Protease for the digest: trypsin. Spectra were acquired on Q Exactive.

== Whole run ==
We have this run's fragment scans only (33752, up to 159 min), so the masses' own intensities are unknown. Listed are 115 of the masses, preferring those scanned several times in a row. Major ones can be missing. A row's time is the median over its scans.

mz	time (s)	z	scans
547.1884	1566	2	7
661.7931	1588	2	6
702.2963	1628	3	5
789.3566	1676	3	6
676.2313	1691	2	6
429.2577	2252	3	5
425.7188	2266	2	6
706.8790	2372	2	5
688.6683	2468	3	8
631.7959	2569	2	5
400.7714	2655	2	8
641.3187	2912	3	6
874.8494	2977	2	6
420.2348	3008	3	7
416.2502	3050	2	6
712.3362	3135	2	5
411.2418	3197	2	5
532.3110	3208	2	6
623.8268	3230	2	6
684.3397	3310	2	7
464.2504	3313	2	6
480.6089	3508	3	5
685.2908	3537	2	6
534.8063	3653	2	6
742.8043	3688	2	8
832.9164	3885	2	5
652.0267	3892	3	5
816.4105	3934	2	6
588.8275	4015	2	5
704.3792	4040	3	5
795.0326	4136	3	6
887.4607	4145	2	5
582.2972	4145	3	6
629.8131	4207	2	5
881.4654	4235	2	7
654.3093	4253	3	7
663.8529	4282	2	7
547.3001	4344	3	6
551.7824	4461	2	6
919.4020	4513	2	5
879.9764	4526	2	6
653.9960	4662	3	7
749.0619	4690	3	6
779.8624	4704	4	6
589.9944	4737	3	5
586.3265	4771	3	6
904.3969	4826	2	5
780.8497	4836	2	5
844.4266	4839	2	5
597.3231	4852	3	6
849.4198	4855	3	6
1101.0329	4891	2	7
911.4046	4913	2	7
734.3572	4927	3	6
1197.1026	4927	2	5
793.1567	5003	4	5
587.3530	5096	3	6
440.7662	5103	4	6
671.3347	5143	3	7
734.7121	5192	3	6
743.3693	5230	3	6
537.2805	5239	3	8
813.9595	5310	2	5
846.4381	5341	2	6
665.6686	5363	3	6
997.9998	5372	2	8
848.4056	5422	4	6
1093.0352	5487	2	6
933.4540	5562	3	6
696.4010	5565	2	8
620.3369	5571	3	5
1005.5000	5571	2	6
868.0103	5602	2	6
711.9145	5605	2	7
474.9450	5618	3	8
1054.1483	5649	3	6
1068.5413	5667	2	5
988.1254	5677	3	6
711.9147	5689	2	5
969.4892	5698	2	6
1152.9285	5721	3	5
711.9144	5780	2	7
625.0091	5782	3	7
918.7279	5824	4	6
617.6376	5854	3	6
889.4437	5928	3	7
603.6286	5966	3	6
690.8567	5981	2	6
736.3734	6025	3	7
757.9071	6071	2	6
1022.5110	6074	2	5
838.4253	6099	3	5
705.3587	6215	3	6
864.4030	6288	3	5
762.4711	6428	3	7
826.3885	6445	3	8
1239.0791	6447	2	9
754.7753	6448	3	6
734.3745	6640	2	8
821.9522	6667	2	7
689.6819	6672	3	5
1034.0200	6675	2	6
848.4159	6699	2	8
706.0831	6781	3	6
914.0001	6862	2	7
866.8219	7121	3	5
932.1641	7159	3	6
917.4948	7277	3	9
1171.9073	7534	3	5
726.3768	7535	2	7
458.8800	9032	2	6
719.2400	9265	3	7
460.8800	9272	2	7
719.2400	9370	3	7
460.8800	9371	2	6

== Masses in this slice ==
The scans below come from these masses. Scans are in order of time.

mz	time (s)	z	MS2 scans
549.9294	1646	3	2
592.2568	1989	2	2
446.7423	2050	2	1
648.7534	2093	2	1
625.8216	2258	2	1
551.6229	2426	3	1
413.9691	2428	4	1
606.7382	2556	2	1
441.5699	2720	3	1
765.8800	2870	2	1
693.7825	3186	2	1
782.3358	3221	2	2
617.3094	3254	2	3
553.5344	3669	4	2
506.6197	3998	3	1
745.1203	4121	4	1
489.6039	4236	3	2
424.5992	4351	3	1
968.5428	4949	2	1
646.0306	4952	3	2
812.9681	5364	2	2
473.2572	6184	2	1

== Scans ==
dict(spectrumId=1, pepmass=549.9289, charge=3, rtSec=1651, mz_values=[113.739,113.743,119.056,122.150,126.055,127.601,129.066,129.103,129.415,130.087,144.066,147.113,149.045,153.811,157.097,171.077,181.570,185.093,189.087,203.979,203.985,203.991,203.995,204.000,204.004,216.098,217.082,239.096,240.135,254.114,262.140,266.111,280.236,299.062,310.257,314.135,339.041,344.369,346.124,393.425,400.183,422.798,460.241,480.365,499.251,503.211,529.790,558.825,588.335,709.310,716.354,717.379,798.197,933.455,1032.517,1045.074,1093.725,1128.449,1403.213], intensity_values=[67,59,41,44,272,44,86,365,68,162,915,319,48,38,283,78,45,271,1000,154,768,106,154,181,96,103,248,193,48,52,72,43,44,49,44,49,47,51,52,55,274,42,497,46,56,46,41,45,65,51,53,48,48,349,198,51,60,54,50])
Identified fragments: y1-H2O (129.103), y1-NH3 (130.087), y1 (147.113), a2 (189.087), b2 (217.082), y2 (262.140), b3 (314.135), int SEE (346.124), int PSSQ (400.183), y4 (460.241), int PSSQV (499.251), y5 (588.335), y13++ (716.354), y6 (717.379), y8 (933.455), y9 (1032.517)
Proposed peptide: DTPSSQVSEEKPTDK
Chance of being right: 0.99

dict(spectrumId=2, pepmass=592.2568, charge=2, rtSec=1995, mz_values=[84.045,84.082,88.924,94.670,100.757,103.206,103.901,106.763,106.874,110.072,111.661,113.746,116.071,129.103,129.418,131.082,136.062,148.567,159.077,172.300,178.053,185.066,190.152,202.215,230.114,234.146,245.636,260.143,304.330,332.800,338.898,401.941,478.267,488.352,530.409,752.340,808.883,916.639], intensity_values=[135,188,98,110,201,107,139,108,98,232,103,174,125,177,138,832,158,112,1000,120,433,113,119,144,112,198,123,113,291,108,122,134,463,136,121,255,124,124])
Identified fragments: imm(K-NH3) (84.082), y1-H2O (129.103), a2 (131.082), b2 (159.077), b3 (230.114), y2 (234.146), y4 (478.267), y7 (752.340)
Proposed peptide: SAASDGGC[Carbamidomethyl]PFSK
Chance of being right: 0.90

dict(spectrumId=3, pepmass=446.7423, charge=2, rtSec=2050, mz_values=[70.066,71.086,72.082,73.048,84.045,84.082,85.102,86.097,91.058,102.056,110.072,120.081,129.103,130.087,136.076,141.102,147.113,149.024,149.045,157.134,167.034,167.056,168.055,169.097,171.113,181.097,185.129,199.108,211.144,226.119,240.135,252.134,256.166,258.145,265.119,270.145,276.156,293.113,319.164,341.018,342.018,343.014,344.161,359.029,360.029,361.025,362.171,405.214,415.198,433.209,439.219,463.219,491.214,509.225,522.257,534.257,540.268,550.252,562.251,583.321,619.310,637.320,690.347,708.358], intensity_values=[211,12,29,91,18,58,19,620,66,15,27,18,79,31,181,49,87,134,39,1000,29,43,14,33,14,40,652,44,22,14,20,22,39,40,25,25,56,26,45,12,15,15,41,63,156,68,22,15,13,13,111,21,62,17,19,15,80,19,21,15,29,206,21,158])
Identified fragments: imm(P) (70.066), imm(E-H2O) (84.045), imm(K-NH3) (84.082), imm(L/I) (86.097), imm(E) (102.056), y1-H2O (129.103), y1-NH3 (130.087), imm(Y) (136.076), int AP-CO (141.102), y1 (147.113), a2 (157.134), int AP (169.097), int PT-CO (171.113), int PT-H2O (181.097), b2 (185.129), int PT (199.108), int APT-H2O (252.134), b3 (256.166), y2-H2O (258.145), int TY (265.119), int APT (270.145), y2 (276.156), int YE (293.113), y5++ (319.164), int PTY-H2O (344.161), int PTY (362.171), int APTY (433.209), y3 (439.219), int PTYE (491.214), y4-H2O (522.257), y4 (540.268), y5-H2O (619.310), y5 (637.320), y6-H2O (690.347), y6 (708.358)
Proposed peptide: ALAPTYEK
Chance of being right: 0.99

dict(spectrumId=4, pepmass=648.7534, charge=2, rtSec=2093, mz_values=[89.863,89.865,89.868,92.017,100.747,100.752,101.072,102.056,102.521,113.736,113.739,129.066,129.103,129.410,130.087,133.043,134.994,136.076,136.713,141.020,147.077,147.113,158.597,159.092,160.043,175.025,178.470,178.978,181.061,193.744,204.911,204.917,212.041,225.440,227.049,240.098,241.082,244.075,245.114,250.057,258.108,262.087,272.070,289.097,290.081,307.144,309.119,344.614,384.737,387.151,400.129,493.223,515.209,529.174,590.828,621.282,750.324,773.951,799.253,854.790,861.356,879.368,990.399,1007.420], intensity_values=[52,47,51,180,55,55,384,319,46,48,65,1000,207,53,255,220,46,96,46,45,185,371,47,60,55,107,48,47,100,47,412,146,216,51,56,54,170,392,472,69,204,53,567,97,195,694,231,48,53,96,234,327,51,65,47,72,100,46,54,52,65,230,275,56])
Identified fragments: imm(Q) (101.072), a1 (102.056), y1-H2O (129.103), y1-NH3 (130.087), imm(C(cam)) (133.043), y1 (147.113), imm(W) (159.092), a2 (262.087), b2-H2O (272.070), b2 (290.081), y2 (307.144), int QEE (387.151), b3-H2O (400.129), y3 (493.223), int QEEQ (515.209), b4-H2O (529.174), y4 (621.282), y5 (750.324), y6-H2O (861.356), y6 (879.368), y7-NH3 (990.399), y7 (1007.420)
Proposed peptide: EC[Carbamidomethyl]QEEQWC[Carbamidomethyl]K
Chance of being right: 0.99

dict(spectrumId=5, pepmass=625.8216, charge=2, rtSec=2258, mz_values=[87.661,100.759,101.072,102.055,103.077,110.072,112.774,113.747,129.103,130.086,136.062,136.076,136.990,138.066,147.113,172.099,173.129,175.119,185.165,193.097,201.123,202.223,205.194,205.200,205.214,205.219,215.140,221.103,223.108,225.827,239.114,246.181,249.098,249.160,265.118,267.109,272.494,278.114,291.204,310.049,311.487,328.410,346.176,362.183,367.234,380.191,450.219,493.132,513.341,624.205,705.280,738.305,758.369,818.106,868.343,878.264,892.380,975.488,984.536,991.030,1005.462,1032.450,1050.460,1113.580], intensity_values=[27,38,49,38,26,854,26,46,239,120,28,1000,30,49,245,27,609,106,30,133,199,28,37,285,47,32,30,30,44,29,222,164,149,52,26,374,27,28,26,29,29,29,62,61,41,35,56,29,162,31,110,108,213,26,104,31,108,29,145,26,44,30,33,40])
Identified fragments: imm(E) (102.055), imm(H) (110.072), y1-H2O (129.103), y1-NH3 (130.086), y1 (147.113), a2 (239.114), y2 (246.181), b2-H2O (249.098), b2 (267.109), b3-H2O (362.183), int PGLV (367.234), b3 (380.191), y5 (513.341), b6 (738.305), b8 (892.380), y9 (984.536), b9 (1005.462), y10 (1113.580)
Proposed peptide: HEIEDNPGLVK
Chance of being right: 0.99

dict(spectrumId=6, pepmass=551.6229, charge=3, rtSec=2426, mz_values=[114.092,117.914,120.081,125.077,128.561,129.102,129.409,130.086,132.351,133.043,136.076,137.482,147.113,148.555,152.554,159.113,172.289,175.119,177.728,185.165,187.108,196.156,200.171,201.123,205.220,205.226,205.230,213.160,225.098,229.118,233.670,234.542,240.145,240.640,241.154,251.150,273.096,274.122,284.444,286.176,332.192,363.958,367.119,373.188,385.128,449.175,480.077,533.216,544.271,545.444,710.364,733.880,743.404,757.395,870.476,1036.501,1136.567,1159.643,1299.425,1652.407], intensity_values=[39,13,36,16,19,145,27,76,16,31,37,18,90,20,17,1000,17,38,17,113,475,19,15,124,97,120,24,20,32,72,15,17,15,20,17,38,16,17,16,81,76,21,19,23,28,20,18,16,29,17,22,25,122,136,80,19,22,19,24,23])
Identified fragments: y1-H2O (129.102), y1-NH3 (130.086), imm(C(cam)) (133.043), y1 (147.113), a2 (159.113), int VL-CO (185.165), b2 (187.108), int VL (213.160), int SH (225.098), int HL (251.150), int LC[Carbamidomethyl] (274.122), b3 (286.176), y3 (332.192), int C[Carbamidomethyl]SH-H2O (367.119), int VLC[Carbamidomethyl] (373.188), int C[Carbamidomethyl]SH (385.128), y5 (544.271), y13++ (733.880), y7 (757.395), y8 (870.476)
Proposed peptide: SVVLC[Carbamidomethyl]SHLGRPN[Deamidated]GQK
Chance of being right: 0.98

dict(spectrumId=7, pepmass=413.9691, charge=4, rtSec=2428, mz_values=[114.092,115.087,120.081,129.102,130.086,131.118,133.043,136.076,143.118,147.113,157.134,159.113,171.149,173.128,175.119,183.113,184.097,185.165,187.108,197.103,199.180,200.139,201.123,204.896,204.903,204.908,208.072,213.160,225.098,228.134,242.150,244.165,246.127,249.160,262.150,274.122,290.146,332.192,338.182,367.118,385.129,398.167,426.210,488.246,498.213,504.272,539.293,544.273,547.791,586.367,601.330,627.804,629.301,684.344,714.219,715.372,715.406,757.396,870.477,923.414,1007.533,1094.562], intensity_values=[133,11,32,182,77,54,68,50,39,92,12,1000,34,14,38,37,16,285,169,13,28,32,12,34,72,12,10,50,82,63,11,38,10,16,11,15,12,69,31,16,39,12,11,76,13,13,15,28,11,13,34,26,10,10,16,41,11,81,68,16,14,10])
The same neutral mass as scan 6, at another charge and at about the same time. Recurring here: that scan's b2, y1, y3, y5, y7 and y8.
Identified fragments: y1-H2O (129.102), y1-NH3 (130.086), imm(C(cam)) (133.043), y1 (147.113), a2 (159.113), int VL-CO (185.165), b2 (187.108), int SH-CO (197.103), int VL (213.160), int SH (225.098), int LC[Carbamidomethyl]-CO (246.127), int LC[Carbamidomethyl] (274.122), y3 (332.192), int SHL (338.182), int C[Carbamidomethyl]SH-H2O (367.118), int C[Carbamidomethyl]SH (385.129), int PN[Deamidated]GQ (398.167), int GRPN[Deamidated] (426.210), int LC[Carbamidomethyl]SH (498.213), y9++ (504.272), y5 (544.273), y10++ (547.791), y11++ (627.804), y12++ (684.344), y7 (757.396), y8 (870.477), y9 (1007.533), y10 (1094.562)
Proposed peptide: SVVLC[Carbamidomethyl]SHLGRPN[Deamidated]GQK
Chance of being right: 0.95

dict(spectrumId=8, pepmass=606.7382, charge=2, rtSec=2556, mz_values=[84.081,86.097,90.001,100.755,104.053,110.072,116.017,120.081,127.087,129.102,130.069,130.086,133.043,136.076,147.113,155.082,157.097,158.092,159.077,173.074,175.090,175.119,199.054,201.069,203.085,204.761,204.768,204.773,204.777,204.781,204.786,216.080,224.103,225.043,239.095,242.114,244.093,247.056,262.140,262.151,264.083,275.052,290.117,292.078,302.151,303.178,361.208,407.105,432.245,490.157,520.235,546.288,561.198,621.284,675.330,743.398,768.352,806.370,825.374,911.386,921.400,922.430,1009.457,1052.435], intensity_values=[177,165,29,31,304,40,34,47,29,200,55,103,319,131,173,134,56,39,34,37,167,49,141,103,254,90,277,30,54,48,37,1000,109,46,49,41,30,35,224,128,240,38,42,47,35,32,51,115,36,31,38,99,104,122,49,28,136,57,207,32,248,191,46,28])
Identified fragments: imm(K-NH3) (84.081), imm(M) (104.053), y1-H2O (129.102), y1-NH3 (130.086), a1 (133.043), y1 (147.113), y2 (262.140), a2 (264.083), b2 (292.078), y3 (361.208), b3 (407.105), y4 (432.245), int DMEN (490.157), y5 (546.288), y6 (675.330), y7 (806.370), y8 (921.400), y9 (1052.435)
Proposed peptide: C[Carbamidomethyl]MDMENAVDK
Chance of being right: 0.99

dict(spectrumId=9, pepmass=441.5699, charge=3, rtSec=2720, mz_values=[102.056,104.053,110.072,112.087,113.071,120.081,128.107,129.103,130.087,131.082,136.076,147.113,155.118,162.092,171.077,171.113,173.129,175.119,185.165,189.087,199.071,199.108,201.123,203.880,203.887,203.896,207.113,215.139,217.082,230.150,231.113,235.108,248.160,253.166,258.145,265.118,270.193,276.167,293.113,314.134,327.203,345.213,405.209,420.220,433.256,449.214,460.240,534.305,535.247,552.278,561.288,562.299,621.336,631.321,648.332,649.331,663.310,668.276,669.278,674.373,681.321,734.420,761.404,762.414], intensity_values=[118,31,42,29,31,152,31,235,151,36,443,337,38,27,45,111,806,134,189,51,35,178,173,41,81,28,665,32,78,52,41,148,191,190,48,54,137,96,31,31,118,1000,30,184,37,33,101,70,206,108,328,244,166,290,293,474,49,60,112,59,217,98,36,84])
Identified fragments: imm(E) (102.056), imm(R-NH3) (112.087), y1-H2O (129.103), y1-NH3 (130.087), imm(Y) (136.076), y1 (147.113), int PT-CO (171.113), int SL-CO (173.129), int ES-CO (189.087), int ES-H2O (199.071), int PT (199.108), int SL (201.123), int LT (215.139), int ES (217.082), y2-H2O (230.150), y2 (248.160), b2-NH3 (253.166), int YE-CO (265.118), b2 (270.193), int YE (293.113), int TDP (314.134), y3-H2O (327.203), y3 (345.213), b3 (433.256), int RYE (449.214), y4 (460.240), a4 (534.305), y5 (561.288), b4 (562.299), a5 (621.336), b5-H2O (631.321), b5 (649.331), y6 (674.373), a6 (734.420), y7 (761.404), b6 (762.414)
Proposed peptide: IRYESLTDPTK
Chance of being right: 0.99

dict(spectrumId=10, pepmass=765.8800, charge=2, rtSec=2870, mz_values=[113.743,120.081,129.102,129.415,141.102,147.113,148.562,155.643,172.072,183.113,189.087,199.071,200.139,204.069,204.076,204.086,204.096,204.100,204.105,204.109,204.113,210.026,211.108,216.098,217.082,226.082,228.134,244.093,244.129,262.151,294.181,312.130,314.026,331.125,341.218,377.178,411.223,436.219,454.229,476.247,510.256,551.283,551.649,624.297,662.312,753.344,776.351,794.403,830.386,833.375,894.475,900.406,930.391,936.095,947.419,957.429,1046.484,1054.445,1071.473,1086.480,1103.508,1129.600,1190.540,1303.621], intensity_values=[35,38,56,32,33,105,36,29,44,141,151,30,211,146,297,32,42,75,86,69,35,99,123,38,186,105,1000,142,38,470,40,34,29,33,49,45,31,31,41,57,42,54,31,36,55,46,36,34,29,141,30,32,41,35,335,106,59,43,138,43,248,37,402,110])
Identified fragments: int NG (172.072), a2 (200.139), b2-NH3 (211.108), b2 (228.134), int SGV (244.129), y2 (262.151), b3 (341.218), y3 (377.178), b4-NH3 (411.223), y4 (476.247), y6 (662.312), y7 (776.351), y8 (833.375), y9-NH3 (930.391), y9 (947.419), y10 (1046.484), y11-NH3 (1086.480), y11 (1103.508), y12 (1190.540), y13 (1303.621)
Proposed peptide: INISGVNGNGEVDSR
Chance of being right: 0.99

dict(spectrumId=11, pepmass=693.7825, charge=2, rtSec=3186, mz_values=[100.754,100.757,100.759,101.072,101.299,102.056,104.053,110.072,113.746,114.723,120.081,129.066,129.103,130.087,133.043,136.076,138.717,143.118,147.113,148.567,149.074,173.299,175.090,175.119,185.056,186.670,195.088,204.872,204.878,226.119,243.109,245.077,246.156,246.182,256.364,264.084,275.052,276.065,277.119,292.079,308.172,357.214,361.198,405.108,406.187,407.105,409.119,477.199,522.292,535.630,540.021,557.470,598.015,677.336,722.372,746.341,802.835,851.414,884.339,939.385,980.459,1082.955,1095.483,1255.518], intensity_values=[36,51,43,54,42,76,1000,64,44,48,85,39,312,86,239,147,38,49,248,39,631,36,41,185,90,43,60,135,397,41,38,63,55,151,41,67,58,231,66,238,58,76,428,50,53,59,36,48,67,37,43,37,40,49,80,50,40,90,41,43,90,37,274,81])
Identified fragments: imm(E) (102.056), imm(M) (104.053), imm(F) (120.081), y1-H2O (129.103), y1-NH3 (130.087), imm(C(cam)) (133.043), y1 (147.113), y2 (246.182), a2 (264.084), b2 (292.079), y3-H2O (357.214), int C[Carbamidomethyl]DE (405.108), b3 (407.105), int EAEF (477.199), y4 (522.292), y6 (722.372), y7 (851.414), y8 (980.459), y9 (1095.483), y10 (1255.518)
Proposed peptide: MC[Carbamidomethyl]DEEAEFEVK
Chance of being right: 0.99

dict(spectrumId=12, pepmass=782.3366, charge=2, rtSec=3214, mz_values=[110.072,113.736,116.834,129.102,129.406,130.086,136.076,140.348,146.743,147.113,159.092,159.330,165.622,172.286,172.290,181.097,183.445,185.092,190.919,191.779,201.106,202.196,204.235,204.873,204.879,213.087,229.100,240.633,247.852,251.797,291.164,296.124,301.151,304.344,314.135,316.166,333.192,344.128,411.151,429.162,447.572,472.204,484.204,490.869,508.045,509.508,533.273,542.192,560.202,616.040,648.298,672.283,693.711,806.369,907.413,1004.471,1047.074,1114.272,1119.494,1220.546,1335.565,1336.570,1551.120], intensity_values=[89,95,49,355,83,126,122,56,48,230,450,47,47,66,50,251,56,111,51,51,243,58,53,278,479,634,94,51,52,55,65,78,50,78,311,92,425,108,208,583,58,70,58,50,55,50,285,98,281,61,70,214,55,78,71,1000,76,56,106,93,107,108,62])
Identified fragments: y1-H2O (129.102), y1-NH3 (130.086), y1 (147.113), imm(W) (159.092), int PD-CO (185.092), a2 (201.106), int PD (213.087), b2 (229.100), int PDT-H2O (296.124), int PDT (314.135), y2-NH3 (316.166), y2 (333.192), b3 (344.128), int PDTD (429.162), int PTSAD (472.204), y4 (533.273), b5-H2O (542.192), b5 (560.202), y5 (648.298), y7 (806.369), y8 (907.413), y9 (1004.471), y10 (1119.494), y11 (1220.546), y12 (1335.565), y12 isotope (1336.570)
Proposed peptide: MPDTDPTSADAEWK
Chance of being right: 0.99

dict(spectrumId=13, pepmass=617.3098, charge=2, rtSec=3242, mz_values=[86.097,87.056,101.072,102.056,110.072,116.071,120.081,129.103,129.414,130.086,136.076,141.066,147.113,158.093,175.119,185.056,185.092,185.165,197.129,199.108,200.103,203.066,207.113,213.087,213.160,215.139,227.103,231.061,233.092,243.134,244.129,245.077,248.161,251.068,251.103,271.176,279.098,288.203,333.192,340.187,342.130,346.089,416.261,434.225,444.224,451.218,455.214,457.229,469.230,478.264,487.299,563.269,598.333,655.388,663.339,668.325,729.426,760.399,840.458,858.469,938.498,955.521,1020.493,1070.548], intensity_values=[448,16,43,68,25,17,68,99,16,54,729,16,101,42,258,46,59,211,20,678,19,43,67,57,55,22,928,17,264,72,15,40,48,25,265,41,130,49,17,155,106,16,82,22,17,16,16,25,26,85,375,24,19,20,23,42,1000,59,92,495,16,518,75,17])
Identified fragments: -
Proposed peptide: none found

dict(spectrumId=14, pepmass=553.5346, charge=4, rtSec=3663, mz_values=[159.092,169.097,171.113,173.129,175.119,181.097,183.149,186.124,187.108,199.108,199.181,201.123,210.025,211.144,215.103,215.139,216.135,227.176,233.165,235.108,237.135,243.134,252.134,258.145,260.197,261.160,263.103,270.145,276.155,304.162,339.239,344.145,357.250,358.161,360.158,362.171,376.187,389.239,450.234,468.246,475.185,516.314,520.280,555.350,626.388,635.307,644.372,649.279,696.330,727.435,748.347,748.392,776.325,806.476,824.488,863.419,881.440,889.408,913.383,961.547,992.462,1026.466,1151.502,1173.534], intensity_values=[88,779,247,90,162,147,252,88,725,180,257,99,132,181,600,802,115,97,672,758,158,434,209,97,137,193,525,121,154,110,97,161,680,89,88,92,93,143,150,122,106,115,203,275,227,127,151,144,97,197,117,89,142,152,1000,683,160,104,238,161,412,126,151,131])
Identified fragments: a2 (187.108), b2 (215.103), int PTA-H2O (252.134), y2 (260.197), int PTA (270.145), y3-H2O (339.239), int DEV (344.145), y3 (357.250), b3 (362.171), int DFL (376.187), int PTAPT (468.246), y5 (555.350), y6 (626.388), y7 (727.435), y8-H2O (806.476), y8 (824.488), y9 (961.547), b10 (1151.502)
Proposed peptide: VDFLGC[Carbamidomethyl]SKDEVHPTAPTPLK
Chance of being right: 0.99

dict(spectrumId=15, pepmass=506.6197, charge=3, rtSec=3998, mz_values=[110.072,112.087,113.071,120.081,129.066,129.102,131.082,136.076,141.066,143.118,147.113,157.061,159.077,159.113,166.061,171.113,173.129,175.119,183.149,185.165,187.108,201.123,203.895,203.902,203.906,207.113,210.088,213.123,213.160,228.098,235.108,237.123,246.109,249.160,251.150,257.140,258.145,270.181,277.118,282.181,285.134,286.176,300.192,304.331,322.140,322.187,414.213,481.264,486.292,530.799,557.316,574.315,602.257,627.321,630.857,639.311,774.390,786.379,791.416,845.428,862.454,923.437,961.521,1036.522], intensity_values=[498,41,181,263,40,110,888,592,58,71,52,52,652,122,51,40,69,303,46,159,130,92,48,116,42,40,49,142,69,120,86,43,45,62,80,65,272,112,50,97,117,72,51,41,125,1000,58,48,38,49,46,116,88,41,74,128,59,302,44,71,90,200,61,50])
Identified fragments: imm(R-NH3) (112.087), imm(F) (120.081), a2 (131.082), b2-H2O (141.066), b2 (159.077), y1 (175.119), b3 (258.145), int VVA (270.181), int VLS-H2O (282.181), int SVV (286.176), int VLS (300.192), y8++ (481.264), y9++ (530.799), y4 (557.316), y10++ (574.315), y5-NH3 (627.321), y11++ (630.857), y6-NH3 (774.390), y6 (791.416), y7-NH3 (845.428), y7 (862.454)
Proposed peptide: SAVLSVVAFSPRER
Chance of being right: 0.99
Likely also present: ASSAYIHFTTDFR, charge 3, m/z 505.91; its peaks: b3 (246.109), y2 (322.187), y5 (639.311), y6 (786.379), y7 (923.437), y8 (1036.522)

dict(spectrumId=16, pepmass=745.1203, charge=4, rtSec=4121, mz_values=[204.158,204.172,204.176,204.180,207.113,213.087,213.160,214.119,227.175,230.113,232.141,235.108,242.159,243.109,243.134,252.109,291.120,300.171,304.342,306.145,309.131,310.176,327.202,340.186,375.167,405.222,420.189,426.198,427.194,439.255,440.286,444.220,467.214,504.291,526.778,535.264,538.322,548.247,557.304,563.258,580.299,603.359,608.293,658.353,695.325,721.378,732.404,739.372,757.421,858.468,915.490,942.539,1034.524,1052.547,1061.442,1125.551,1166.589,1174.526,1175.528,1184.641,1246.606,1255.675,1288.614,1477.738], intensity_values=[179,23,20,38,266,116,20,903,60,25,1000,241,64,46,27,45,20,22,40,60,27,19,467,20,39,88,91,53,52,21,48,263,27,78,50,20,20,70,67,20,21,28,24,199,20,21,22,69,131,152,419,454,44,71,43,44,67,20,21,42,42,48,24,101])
Identified fragments: int PD (213.087), int VI (213.160), b2 (214.119), int II (227.175), int TQ (230.113), y2 (232.141), int NH (252.109), int IW (300.171), int GNH (309.131), b3-NH3 (310.176), b3 (327.202), int PDVN (426.198), y4-NH3 (427.194), b4 (440.286), y4 (444.220), y10++ (526.778), y5 (557.304), int PDVNH (563.258), y6 (658.353), y14++ (739.372), y7 (757.421), y8 (858.468), y9 (915.490), y10 (1052.547), y11 (1166.589), y14 (1477.738)
Proposed peptide: NVIIWGNHSSTQYPDVNHGTVTLPDGR
Chance of being right: 0.99

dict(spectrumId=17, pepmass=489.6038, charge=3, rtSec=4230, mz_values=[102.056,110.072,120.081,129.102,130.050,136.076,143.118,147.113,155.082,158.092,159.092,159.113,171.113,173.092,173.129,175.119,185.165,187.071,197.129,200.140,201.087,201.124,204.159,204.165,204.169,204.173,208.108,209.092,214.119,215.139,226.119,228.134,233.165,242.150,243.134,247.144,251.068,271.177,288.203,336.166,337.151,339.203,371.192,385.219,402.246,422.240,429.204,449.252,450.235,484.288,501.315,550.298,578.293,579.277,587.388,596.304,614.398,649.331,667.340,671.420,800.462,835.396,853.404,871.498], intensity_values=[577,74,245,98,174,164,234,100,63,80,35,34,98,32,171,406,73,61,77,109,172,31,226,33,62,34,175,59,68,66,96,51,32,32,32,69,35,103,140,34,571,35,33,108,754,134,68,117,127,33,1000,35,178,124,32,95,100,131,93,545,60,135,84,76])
Identified fragments: imm(E) (102.056), int GL-CO (143.118), y1-NH3 (158.092), int GL (171.113), int EA-CO (173.092), y1 (175.119), int EG (187.071), int NL-CO (200.140), int EA (201.087), b2-H2O (208.108), b2-NH3 (209.092), int VN (214.119), int LE-CO (215.139), b2 (226.119), int NL (228.134), int QL (242.150), int LE (243.134), y2-NH3 (271.177), y2 (288.203), b3-H2O (336.166), b3-NH3 (337.151), int PQL (339.203), int QLE (371.192), y3-NH3 (385.219), y3 (402.246), b4-H2O (449.252), b4-NH3 (450.235), y4-NH3 (484.288), y4 (501.315), b5-H2O (578.293), b5-NH3 (579.277), b5 (596.304), y5 (614.398), b6-H2O (649.331), b6 (667.340), y6 (671.420), y7 (800.462), b8-H2O (835.396), b8 (853.404), y8 (871.498)
Proposed peptide: QPQLEAEGLVNLR
Chance of being right: 0.99

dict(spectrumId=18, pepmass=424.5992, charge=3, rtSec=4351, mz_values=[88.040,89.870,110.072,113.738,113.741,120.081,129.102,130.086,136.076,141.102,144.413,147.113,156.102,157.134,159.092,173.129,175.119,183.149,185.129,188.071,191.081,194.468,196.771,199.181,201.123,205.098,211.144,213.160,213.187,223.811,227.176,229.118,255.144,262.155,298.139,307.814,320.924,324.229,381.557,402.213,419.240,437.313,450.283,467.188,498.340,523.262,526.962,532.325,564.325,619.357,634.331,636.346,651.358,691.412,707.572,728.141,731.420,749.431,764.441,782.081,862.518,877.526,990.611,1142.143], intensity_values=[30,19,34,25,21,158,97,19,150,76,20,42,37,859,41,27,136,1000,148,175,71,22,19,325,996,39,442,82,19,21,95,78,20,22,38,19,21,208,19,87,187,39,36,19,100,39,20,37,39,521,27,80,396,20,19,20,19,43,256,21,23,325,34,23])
Identified fragments: imm(F) (120.081), y1-H2O (129.102), y1-NH3 (130.086), y1 (147.113), a2 (157.134), b2 (185.129), int LPI (324.229), int LPIL (437.313), y3 (450.283), y4 (564.325), y5-NH3 (634.331), y5 (651.358), y6 (764.441), y7 (877.526), y8 (990.611)
Proposed peptide: ALPILISNFRK
Chance of being right: 0.99

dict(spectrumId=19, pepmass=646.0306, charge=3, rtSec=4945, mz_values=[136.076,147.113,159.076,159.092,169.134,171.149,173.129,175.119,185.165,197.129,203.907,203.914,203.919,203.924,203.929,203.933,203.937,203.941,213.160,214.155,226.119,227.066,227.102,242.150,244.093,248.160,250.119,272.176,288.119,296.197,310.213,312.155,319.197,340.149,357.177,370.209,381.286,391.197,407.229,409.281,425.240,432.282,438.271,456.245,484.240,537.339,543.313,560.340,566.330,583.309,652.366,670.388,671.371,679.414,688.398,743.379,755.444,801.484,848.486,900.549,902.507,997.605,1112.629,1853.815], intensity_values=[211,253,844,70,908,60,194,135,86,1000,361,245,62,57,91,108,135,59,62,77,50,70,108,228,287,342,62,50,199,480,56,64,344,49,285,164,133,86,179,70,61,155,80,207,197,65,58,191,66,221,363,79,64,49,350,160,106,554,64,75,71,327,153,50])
Identified fragments: y1 (147.113), b2 (159.076), y2 (248.160), b3 (288.119), int PVV (296.197), int PVL (310.213), int DPV (312.155), y3 (319.197), int LQD (357.177), int LQQ (370.209), int PVVL (409.281), int EPVV (425.240), y4 (432.282), int PVLQ (438.271), a5 (456.245), b5 (484.240), int PVVLQ (537.339), y5-NH3 (543.313), y5 (560.340), int PVLQQ (566.330), b6 (583.309), int PVVLQD (652.366), y6-H2O (670.388), y6-NH3 (671.371), int PVLQQI (679.414), y6 (688.398), y7 (801.484), y8 (900.549), y9 (997.605), y10 (1112.629)
Proposed peptide: SAEPVVLQDPVLQQIATK
Chance of being right: 0.99

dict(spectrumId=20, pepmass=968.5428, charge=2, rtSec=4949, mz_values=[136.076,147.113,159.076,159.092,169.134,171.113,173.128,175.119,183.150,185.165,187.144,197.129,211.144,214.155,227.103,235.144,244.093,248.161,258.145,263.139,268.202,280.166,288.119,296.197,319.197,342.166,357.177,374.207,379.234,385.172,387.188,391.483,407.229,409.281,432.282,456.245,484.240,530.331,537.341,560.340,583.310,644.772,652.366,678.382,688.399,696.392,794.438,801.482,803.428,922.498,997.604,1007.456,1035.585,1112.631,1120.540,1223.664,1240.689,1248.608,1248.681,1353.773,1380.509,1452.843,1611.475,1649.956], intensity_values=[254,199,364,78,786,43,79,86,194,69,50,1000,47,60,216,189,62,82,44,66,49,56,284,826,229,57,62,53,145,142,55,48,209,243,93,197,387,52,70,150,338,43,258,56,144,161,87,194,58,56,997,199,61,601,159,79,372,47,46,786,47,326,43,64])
Same neutral mass as scan 19, in a different charge state and at about the same time. The peaks in common include that scan's y2, y3, y4, y5, y6, y7, y9 and y10.
Identified fragments: y1 (147.113), b2 (159.076), int PV-CO (169.134), int PV (197.129), int EP (227.103), int QD (244.093), y2 (248.161), b3 (288.119), int PVV (296.197), y3 (319.197), a4 (357.177), b4 (385.172), int PVVL (409.281), y4 (432.282), a5 (456.245), b5 (484.240), int PVVLQ (537.341), y5 (560.340), b6 (583.310), int PVVLQD (652.366), b7-H2O (678.382), y6 (688.399), b7 (696.392), y7 (801.482), y9 (997.604), y10 (1112.631), y11-NH3 (1223.664), y11 (1240.689), b12 (1248.681), y12 (1353.773), y13 (1452.843)
Proposed peptide: SAEPVVLQDPVLQQIATK
Chance of being right: 0.99

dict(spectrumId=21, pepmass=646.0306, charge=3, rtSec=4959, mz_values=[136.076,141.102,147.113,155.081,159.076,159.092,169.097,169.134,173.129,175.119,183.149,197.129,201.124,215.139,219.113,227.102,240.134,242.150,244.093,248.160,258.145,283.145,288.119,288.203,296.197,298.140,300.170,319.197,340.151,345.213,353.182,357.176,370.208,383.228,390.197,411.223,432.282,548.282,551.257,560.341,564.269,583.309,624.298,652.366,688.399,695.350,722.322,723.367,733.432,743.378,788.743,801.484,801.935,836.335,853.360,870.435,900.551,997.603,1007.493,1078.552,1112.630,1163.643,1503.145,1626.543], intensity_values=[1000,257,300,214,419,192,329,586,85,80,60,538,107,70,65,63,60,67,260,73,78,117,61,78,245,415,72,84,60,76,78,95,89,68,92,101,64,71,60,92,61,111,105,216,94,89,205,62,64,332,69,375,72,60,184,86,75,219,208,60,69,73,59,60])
The same precursor as scan 19 and at about the same time. Shared peaks include that scan's y3, y4, y5, y6, y7, y8, y9 and y10.
Identified fragments: y1 (147.113), b2 (159.076), y2 (248.160), b3 (288.119), int PVV (296.197), int AEP (298.140), y3 (319.197), int LQD (357.176), int LQQ (370.208), y4 (432.282), y5 (560.341), b6 (583.309), int PVVLQD (652.366), y6 (688.399), y7 (801.484), y8 (900.551), y9 (997.603), y10 (1112.630)
Proposed peptide: SAEPVVLQDPVLQQIATK
Chance of being right: 0.99

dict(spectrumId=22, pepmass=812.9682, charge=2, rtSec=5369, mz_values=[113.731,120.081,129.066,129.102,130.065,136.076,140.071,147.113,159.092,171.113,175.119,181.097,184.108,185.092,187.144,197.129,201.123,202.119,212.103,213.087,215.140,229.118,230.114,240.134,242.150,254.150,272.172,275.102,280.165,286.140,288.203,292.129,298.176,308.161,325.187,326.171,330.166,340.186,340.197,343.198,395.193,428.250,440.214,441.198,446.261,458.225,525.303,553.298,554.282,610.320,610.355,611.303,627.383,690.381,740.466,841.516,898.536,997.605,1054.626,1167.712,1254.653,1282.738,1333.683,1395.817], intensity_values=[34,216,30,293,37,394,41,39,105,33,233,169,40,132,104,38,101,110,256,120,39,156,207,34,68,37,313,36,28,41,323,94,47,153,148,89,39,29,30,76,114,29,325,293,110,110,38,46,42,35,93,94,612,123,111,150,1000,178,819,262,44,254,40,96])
Identified fragments: int LG (171.113), y1 (175.119), int TI-CO (187.144), int TI-H2O (197.129), int ID-CO (201.123), a2 (202.119), b2-H2O (212.103), b2-NH3 (213.087), int TI (215.140), int ID (229.118), b2 (230.114), int DLG (286.140), y2 (288.203), b3-H2O (325.187), b3-NH3 (326.171), int TID (330.166), int PLE (340.186), b3 (343.198), b4-H2O (440.214), b4-NH3 (441.198), b4 (458.225), b5-H2O (553.298), b5-NH3 (554.282), b6-H2O (610.320), y5-NH3 (610.355), b6-NH3 (611.303), y5 (627.383), y6 (740.466), y7 (841.516), y8 (898.536), y9 (997.605), y10 (1054.626), y11 (1167.712), y12 (1282.738), y13 (1395.817)
Proposed peptide: QTIDLGVGTIPLEIR
Chance of being right: 0.99

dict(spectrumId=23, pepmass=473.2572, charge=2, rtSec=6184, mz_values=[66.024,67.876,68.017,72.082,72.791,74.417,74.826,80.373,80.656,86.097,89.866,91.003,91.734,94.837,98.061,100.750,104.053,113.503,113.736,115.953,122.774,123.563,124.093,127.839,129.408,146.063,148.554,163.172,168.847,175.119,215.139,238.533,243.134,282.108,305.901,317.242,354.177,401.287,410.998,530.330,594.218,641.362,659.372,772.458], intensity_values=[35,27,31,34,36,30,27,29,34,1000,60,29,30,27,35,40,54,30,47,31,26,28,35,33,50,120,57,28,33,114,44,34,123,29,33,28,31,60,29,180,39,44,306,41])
Identified fragments: imm(L/I) (86.097), imm(M) (104.053), a1 (146.063), y1 (175.119), int LE-CO (215.139), int LE (243.134), y3 (401.287), y4 (530.330), y5-H2O (641.362), y5 (659.372), y6 (772.458)
Proposed peptide: [Acetyl]-MLEELLR
Chance of being right: 0.20
Lower-ranked matches: [Acetyl]-MLEELIR - 0.20; [Acetyl]-MIEEILR - 0.20; [Acetyl]-MIEELLR - 0.20

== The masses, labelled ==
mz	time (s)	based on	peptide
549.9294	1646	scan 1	DTPSSQVSEEKPTDK
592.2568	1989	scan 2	SAASDGGC[Carbamidomethyl]PFSK
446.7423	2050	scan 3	ALAPTYEK
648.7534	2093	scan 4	EC[Carbamidomethyl]QEEQWC[Carbamidomethyl]K
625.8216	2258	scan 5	HEIEDNPGLVK
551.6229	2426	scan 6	SVVLC[Carbamidomethyl]SHLGRPN[Deamidated]GQK
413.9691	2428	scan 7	SVVLC[Carbamidomethyl]SHLGRPN[Deamidated]GQK
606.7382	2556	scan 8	C[Carbamidomethyl]MDMENAVDK
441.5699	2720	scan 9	IRYESLTDPTK
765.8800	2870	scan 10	INISGVNGNGEVDSR
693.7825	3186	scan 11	MC[Carbamidomethyl]DEEAEFEVK
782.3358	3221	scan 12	MPDTDPTSADAEWK
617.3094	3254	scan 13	unlabelled
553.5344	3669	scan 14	VDFLGC[Carbamidomethyl]SKDEVHPTAPTPLK
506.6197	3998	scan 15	SAVLSVVAFSPRER
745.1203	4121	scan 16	NVIIWGNHSSTQYPDVNHGTVTLPDGR
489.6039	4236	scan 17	QPQLEAEGLVNLR
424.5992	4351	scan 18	ALPILISNFRK
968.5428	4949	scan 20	SAEPVVLQDPVLQQIATK
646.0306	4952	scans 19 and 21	SAEPVVLQDPVLQQIATK
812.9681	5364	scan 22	QTIDLGVGTIPLEIR
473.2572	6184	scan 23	[Acetyl]-MLEELLR (I or L uncertain)